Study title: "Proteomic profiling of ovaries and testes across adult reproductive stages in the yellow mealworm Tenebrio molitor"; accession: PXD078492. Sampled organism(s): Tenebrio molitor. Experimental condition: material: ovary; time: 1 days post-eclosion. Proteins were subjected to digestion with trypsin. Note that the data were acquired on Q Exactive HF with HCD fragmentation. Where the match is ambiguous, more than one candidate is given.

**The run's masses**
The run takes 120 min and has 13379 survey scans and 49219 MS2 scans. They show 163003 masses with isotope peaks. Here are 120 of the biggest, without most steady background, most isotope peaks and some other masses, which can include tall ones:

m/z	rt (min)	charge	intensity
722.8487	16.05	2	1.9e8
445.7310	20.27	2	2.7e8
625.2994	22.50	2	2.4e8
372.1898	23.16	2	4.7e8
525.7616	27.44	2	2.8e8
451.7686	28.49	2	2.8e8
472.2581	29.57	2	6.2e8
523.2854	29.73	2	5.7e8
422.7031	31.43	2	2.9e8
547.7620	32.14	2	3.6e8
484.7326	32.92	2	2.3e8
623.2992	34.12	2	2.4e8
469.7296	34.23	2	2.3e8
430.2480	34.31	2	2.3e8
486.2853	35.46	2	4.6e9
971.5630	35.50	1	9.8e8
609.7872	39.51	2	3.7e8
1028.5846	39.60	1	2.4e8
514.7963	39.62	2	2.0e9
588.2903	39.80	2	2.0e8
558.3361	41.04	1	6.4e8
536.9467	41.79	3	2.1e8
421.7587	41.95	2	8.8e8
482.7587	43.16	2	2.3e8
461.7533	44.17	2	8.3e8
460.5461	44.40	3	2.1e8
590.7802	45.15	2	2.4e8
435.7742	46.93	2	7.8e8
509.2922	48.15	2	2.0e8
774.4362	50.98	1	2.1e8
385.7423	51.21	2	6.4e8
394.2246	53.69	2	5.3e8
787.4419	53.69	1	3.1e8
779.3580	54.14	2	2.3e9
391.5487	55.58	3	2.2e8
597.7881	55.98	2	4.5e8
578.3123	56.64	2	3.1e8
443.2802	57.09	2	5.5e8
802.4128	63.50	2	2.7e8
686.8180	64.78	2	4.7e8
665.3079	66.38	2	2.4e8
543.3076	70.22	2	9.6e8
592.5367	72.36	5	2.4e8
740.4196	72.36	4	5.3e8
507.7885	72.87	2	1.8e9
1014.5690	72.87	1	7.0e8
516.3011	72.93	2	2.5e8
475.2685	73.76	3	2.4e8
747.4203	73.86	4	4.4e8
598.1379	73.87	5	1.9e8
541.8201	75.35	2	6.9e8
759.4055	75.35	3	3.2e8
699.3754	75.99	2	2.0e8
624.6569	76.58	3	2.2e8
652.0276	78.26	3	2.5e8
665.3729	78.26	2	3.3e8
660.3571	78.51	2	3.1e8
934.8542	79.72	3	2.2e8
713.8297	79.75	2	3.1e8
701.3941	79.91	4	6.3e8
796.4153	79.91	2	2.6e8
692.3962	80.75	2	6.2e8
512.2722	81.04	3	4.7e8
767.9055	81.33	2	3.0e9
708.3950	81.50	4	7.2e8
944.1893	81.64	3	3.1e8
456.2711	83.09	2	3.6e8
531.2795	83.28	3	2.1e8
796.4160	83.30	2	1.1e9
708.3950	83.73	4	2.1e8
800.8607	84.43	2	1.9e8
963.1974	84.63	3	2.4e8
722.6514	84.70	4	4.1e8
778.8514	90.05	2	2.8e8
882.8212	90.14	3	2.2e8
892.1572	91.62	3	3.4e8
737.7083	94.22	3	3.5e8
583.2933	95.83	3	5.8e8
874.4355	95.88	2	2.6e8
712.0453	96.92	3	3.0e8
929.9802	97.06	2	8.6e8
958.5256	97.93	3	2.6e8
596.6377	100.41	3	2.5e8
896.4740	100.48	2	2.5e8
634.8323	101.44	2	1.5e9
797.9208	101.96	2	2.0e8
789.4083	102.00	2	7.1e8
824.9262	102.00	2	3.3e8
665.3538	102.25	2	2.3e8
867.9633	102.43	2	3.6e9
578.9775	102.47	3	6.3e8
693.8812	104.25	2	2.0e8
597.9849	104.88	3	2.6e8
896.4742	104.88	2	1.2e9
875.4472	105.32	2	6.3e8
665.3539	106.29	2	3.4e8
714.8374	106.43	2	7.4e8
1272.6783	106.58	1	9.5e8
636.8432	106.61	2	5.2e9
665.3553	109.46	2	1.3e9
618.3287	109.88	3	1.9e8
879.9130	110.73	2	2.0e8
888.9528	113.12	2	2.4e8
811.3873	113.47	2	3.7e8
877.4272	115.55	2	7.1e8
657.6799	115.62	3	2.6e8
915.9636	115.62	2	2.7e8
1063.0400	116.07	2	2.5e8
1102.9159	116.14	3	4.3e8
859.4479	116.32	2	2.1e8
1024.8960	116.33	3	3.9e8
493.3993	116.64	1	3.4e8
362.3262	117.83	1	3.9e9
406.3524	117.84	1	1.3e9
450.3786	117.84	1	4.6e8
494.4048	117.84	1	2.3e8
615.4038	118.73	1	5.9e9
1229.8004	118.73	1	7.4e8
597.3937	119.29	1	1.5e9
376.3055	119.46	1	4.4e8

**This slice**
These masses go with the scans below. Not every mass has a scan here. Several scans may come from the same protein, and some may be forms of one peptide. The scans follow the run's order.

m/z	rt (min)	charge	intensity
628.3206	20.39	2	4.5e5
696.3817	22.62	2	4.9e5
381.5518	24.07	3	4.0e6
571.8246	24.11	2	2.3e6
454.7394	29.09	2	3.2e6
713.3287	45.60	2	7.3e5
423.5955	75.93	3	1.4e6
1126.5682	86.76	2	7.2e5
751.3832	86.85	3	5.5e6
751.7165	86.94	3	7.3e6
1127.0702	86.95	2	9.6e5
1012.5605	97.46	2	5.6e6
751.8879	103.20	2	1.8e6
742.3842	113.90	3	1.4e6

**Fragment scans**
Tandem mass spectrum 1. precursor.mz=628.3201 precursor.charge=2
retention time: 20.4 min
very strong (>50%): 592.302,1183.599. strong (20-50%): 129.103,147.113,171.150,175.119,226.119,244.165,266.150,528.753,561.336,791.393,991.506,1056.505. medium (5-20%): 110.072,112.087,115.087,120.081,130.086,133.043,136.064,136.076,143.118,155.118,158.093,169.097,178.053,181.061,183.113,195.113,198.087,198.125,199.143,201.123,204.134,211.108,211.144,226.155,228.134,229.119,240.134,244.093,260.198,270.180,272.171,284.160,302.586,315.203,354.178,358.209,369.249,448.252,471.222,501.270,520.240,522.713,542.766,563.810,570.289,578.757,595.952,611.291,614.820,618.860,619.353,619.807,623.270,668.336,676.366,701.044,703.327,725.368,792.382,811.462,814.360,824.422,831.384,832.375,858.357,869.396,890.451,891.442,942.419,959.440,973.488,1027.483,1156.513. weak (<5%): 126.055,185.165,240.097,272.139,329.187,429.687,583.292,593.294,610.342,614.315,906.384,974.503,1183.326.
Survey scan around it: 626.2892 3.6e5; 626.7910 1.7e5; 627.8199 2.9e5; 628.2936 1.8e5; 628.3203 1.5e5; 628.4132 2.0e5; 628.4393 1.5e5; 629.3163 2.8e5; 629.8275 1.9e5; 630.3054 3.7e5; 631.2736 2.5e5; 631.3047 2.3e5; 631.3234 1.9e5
First choice: VVPQQSDADAPK at M+1
ID confidence: high, 99%
Fragment matches: y1-H2O 129.103, y1-NH3 130.086, y1 147.113, a2 171.150, b2 199.143, y2-H2O 226.155, y2 244.165, y3 315.203, y9-H2O++ 471.222, y5 501.270, y10-NH3++ 520.240, y10++ 528.753, y7 703.327, y8-NH3 814.360, y8 831.384, y9-NH3 942.419, y9 959.440, y10 1056.505

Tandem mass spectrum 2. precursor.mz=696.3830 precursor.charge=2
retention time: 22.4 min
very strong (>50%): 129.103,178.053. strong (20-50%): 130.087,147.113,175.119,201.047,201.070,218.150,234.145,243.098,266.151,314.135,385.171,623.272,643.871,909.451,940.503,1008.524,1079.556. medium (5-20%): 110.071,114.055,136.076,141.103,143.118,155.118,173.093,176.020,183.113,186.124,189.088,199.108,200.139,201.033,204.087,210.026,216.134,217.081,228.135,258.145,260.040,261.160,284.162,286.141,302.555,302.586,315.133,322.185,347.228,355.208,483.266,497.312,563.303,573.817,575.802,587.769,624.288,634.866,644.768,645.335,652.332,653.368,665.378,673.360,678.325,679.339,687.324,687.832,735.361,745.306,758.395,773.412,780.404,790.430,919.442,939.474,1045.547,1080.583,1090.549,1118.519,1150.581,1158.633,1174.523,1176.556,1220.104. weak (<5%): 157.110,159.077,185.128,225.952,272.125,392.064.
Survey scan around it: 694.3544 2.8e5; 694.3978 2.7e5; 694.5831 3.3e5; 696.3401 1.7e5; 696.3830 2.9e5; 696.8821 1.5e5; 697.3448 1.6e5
First choice: KLATM[+57.0215]NLTDISK
ID confidence: low, 40%
Close rivals: none of these [low, 60%]
Fragment matches: y1-H2O 129.103, y1-NH3 130.087, y1 147.113, y2-H2O 216.134, y2 234.145, y3 347.228, y5 563.303, y10++ 575.802, y7-NH3 773.412, y7 790.430, b9 1045.547, y9 1079.556, y10 1150.581, b10 1158.633

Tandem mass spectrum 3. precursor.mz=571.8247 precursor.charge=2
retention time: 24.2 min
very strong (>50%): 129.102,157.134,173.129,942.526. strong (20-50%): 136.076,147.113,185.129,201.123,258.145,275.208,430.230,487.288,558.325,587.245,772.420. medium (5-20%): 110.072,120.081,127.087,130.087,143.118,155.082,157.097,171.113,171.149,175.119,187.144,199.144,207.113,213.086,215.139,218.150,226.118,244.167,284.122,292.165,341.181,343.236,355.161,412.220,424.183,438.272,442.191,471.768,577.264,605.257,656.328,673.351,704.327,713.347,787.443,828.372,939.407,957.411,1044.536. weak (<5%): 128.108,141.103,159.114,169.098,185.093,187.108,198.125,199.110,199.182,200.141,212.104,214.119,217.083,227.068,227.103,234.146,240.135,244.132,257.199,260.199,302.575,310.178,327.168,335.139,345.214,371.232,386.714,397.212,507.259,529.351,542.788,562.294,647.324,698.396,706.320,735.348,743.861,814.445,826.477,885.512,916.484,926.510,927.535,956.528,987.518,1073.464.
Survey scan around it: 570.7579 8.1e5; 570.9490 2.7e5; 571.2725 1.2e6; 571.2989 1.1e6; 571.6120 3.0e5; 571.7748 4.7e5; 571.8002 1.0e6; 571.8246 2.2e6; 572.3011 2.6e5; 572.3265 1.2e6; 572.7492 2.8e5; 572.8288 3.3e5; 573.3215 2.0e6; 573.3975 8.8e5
First choice: TVGIVDAPDKK
ID confidence: high, 99%
Fragment matches: y1-H2O 129.102, y1-NH3 130.087, y1 147.113, a2 173.129, b2 201.123, b3-H2O 240.135, y2-H2O 257.199, b3 258.145, y2 275.208, internal DAP 284.122, internal PDK 341.181, a4 343.236, b4 371.232, y7++ 386.714, internal APDK 412.220, y9++ 471.768, y4 487.288, y5 558.325, y6-NH3 656.328, y6 673.351, y7 772.420, y8 885.512, y9 942.526
Likely interfering peptide: ALEDGPEPDAK [z=2] - b2 185.129, y2 218.150, y4 430.230, y7 713.347, y8 828.372, y9 957.411

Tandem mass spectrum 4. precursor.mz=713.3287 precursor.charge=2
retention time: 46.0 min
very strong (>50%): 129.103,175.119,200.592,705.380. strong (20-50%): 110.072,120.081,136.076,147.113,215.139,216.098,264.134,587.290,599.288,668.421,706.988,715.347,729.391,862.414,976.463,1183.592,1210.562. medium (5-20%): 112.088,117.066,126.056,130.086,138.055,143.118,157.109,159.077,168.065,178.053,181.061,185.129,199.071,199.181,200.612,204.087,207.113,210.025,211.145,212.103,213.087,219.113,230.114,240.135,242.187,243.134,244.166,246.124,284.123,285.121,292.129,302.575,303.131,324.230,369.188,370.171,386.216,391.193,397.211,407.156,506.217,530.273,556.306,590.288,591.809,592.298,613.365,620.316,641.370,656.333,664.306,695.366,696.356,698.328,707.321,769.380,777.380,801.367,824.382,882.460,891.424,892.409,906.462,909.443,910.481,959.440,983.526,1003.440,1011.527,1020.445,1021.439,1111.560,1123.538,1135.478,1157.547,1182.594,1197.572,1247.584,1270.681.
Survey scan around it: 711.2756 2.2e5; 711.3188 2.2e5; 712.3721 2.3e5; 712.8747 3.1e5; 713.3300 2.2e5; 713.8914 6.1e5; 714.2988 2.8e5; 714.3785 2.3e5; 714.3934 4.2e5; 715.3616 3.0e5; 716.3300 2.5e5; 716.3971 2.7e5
First choice: SQSFNFQGGSPNR
ID confidence: high, 99%
Fragment matches: R-NH3 immonium 112.088, F immonium 120.081, y1-H2O 157.109, y1 175.119, b2-NH3 199.071, b2 216.098, b3-H2O 285.121, b3 303.131, y3-NH3 369.188, y3 386.216, y5 530.273, y6 587.290, y7-NH3 698.328, y7 715.347, y8 862.414, y9-NH3 959.440, y9 976.463, y10 1123.538, y11 1210.562

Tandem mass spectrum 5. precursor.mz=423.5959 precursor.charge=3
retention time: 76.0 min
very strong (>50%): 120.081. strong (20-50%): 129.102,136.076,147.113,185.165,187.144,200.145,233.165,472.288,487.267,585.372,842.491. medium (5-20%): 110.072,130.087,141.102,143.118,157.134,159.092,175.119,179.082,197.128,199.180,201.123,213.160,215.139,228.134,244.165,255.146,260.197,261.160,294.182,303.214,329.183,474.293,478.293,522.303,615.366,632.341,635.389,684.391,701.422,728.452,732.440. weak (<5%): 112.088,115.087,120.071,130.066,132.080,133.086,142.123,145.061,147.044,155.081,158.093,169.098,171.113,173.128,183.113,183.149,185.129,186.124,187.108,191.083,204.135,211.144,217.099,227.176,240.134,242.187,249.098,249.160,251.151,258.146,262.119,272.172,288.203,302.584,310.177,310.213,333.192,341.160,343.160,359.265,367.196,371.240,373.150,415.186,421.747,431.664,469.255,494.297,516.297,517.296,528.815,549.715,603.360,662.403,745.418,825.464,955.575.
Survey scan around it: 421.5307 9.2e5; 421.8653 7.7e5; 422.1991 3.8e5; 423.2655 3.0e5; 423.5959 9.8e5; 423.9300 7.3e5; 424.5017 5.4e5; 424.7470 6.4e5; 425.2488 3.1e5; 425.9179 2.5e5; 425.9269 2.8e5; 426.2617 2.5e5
First choice: VLTINIKPGWK
ID confidence: high, 99%
Fragment matches: y1-H2O 129.102, y1-NH3 130.087, y1 147.113, W immonium 159.092, a2 185.165, b2 213.160, internal TIN 329.183, y2 333.192, internal PGW 341.160, y7++ 421.747, y4-H2O 469.255, y8++ 478.293, y4 487.267, y9++ 528.815, y5 615.366, y6 728.452, y7-NH3 825.464, y7 842.491, y8 955.575

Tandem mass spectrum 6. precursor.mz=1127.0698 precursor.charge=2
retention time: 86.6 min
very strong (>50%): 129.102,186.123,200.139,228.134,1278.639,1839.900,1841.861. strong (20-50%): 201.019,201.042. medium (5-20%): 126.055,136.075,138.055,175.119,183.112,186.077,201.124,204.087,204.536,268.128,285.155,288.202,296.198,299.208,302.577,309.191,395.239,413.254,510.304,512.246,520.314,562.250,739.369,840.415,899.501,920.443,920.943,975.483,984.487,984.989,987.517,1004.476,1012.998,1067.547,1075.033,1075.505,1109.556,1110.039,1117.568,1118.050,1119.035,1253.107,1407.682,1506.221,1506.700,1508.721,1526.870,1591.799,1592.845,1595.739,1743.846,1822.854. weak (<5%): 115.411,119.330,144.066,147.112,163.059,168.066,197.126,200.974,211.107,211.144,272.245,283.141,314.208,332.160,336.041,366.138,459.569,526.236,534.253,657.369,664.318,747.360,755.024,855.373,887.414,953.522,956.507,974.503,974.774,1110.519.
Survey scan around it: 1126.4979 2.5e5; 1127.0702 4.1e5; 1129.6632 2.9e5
First choice: NIGKPFSTEPNNLTNLSSYR at M+1
ID confidence: high, 99%
Fragment matches: Y immonium 136.075, y1 175.119, internal LS-H2O 183.112, internal GK 186.123, a2 200.139, internal LS 201.124, b2-NH3 211.107, b2 228.134, b3-NH3 268.128, b3 285.155, internal IGK 299.208, internal PFS 332.160, b4-H2O 395.239, b4 413.254, b5 510.304, y4 512.246, internal PFSTE 562.250, b6 657.369, y6 739.369, y7 840.415, y16++ 920.443, y16++ iso1 920.943, y8 953.522, b9 974.503, y17-H2O++ 975.483, y17++ 984.487, y17++ iso1 984.989, y18-NH3++ 1004.476, y18++ 1012.998, y9 1067.547, p-H2O++ 1117.568, p-NH3++ 1118.050, y11 1278.639, y12 1407.682, y13 1508.721, y14 1595.739, y16-NH3 1822.854, y16 1839.900

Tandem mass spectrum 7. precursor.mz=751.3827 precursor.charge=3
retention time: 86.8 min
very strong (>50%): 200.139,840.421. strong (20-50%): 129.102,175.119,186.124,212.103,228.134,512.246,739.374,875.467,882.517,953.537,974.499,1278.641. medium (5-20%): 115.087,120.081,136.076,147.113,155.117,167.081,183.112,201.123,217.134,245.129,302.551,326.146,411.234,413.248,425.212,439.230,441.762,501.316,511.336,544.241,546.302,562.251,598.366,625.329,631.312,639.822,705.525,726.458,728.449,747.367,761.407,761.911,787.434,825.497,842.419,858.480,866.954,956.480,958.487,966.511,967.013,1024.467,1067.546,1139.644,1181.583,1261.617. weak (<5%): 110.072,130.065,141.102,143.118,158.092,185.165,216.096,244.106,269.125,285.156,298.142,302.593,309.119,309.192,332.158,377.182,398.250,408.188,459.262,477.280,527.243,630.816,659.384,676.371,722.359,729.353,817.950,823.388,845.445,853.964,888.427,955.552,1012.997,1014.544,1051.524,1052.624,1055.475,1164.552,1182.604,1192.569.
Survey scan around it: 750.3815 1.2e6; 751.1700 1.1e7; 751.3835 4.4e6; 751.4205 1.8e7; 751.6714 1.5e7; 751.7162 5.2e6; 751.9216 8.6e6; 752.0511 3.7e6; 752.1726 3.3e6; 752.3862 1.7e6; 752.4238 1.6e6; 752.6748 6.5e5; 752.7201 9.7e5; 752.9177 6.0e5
First choice: NIGKPFSTEPNNLTNLSSYR
ID confidence: high, 99%
Fragment matches: F immonium 120.081, Y immonium 136.076, y1-NH3 158.092, y1 175.119, internal LS-H2O 183.112, internal GK 186.124, a2 200.139, internal LS 201.123, internal PN 212.103, internal TN 216.096, internal PF-CO 217.134, b2 228.134, internal PF 245.129, b3 285.156, internal PNN 326.146, internal PFS 332.158, y3-NH3 408.188, b4 413.248, y3 425.212, internal PNNL 439.230, y4 512.246, internal PFSTE 562.251, y5 625.329, y11-H2O++ 630.816, y11-NH3++ 631.312, y11++ 639.822, y6 739.374, y7-NH3 823.388, y7 840.421, b8 845.445, b9-H2O 956.480, b9 974.499, y18++ 1012.997, y9 1067.546, y10-NH3 1164.552, y10 1181.583, y11-NH3 1261.617, y11 1278.641

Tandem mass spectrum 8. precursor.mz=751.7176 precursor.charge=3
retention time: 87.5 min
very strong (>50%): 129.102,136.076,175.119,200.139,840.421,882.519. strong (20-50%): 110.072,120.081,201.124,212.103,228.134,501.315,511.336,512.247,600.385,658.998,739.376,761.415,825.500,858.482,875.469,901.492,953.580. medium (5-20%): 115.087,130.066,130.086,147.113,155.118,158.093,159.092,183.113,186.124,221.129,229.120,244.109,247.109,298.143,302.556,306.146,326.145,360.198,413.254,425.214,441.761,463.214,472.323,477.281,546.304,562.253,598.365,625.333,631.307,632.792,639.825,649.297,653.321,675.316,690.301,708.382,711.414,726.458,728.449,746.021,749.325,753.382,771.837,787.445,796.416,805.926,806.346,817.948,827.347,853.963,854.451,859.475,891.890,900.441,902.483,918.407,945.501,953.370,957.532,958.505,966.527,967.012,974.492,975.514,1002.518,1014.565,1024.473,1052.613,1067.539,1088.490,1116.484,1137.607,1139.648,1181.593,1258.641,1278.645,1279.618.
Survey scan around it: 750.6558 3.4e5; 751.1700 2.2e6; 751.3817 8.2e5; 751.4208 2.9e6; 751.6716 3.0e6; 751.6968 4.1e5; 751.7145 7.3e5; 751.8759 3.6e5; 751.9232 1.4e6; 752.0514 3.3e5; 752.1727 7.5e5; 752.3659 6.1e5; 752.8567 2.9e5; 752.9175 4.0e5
First choice: NIGKPFSTEPNNLTNLSSYR at M+1
ID confidence: high, 99%
Fragment matches: F immonium 120.081, Y immonium 136.076, y1-NH3 158.093, y1 175.119, a2 200.139, b2 228.134, internal PNN 326.145, b4 413.254, y3 425.214, y4 512.247, internal PFSTE 562.253, y5 625.333, y11-NH3++ 631.307, y11++ 639.825, y6 739.376, y7 840.421, b9 974.492, y10 1181.593, y11 1278.645

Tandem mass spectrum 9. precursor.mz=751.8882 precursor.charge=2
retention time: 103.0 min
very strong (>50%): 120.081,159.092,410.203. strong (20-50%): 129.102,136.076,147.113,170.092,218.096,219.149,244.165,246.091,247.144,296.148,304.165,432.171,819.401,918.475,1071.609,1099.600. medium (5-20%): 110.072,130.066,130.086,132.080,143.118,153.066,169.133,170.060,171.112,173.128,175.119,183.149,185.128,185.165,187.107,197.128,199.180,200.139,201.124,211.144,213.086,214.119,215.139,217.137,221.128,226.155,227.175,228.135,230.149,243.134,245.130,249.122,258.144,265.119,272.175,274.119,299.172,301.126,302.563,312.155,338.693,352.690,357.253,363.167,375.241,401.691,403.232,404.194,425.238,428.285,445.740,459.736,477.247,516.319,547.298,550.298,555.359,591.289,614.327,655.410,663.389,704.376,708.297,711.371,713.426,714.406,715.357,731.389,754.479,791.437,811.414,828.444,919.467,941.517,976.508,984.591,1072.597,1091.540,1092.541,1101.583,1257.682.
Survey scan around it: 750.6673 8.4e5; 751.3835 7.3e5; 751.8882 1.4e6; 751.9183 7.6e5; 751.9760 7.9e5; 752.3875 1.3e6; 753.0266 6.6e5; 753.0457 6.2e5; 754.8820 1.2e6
First choice: NMWSTEVNLALPK
ID confidence: high, 99%
Fragment matches: y1-H2O 129.102, y1-NH3 130.086, y1 147.113, W immonium 159.092, a2 218.096, y2-H2O 226.155, y2 244.165, b2 246.091, internal NLA 299.172, y3 357.253, y4 428.285, b3 432.171, y6 655.410, y7 754.479, y9 984.591, y10 1071.609, y11 1257.682

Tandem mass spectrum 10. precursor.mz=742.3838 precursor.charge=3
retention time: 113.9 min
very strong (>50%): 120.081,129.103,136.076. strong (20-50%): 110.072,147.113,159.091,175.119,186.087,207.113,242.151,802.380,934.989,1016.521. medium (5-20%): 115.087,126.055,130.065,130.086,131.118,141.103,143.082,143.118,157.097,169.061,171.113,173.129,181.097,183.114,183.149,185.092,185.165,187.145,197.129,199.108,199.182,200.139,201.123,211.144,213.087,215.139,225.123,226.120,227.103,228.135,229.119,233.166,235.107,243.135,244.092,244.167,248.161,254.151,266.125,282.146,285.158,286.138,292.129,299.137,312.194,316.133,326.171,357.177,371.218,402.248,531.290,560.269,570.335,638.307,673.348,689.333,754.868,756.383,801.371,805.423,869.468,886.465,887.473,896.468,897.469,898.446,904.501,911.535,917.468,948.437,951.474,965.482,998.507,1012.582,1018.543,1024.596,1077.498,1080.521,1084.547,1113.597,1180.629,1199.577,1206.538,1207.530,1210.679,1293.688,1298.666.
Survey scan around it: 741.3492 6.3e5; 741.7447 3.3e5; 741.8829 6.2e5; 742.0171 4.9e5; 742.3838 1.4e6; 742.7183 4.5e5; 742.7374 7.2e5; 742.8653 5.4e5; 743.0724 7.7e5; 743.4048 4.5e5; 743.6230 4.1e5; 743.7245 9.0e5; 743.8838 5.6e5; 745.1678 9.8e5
First choice: IQDPPIEHDLYVSLEDITK
ID confidence: fairly high, 90%
Fragment matches: H immonium 110.072, y1-H2O 129.103, y1-NH3 130.086, Y immonium 136.076, y1 147.113, b2-NH3 225.123, b2 242.151, y2 248.161, b3 357.177, y7 805.423, y15++ 886.465, y8-NH3 887.473, y8 904.501, y16++ 934.989
Likely interfering peptide: HQFFLTLEPTTGIPLEVGAR [z=3] - y1 175.119, b2 266.125, y4 402.248, y5 531.290, b5 673.348, y9 911.535, y10 1012.582, b8 1016.521, y12 1210.679

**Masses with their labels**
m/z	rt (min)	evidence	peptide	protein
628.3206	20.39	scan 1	VVPQQSDADAPK at M+1	J domain-containing protein (A0A8J6HDE6)
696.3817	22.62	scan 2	KLATM[+57.0215]NLTDISK (only a guess)	J domain-containing protein (A0A8J6HDE6), if the peptide is right
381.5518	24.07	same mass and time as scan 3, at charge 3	TVGIVDAPDKK	Intraflagellar transport protein 122 homolog (A0A8J6H7W0)
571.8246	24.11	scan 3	TVGIVDAPDKK	Intraflagellar transport protein 122 homolog (A0A8J6H7W0)
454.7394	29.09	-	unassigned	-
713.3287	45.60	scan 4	SQSFNFQGGSPNR	J domain-containing protein (A0A8J6HDE6)
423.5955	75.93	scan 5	VLTINIKPGWK	J domain-containing protein (A0A8J6HDE6)
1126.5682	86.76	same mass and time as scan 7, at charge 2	NIGKPFSTEPNNLTNLSSYR	Intraflagellar transport protein 122 homolog (A0A8J6H7W0)
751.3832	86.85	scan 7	NIGKPFSTEPNNLTNLSSYR	Intraflagellar transport protein 122 homolog (A0A8J6H7W0)
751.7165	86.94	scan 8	NIGKPFSTEPNNLTNLSSYR at M+1	Intraflagellar transport protein 122 homolog (A0A8J6H7W0)
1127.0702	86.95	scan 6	NIGKPFSTEPNNLTNLSSYR at M+1	Intraflagellar transport protein 122 homolog (A0A8J6H7W0)
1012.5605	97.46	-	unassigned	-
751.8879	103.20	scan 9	NMWSTEVNLALPK	J domain-containing protein (A0A8J6HDE6)
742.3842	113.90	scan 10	IQDPPIEHDLYVSLEDITK	a variant or close relative of J domain-containing protein (A0A8J6HDE6)

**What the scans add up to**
- Scans 1, 4, 5, 9 and 10: 5 peptides of J domain-containing protein (GEV33_010764, A0A8J6HDE6) or of its close relatives. Scan 2 may belong here too.
- Scans 3, 6, 7 and 8: 2 peptides of Intraflagellar transport protein 122 homolog (GEV33_013072, A0A8J6H7W0). These scans cover residues 1126-1145 and 1154-1164 of its 3681 residues.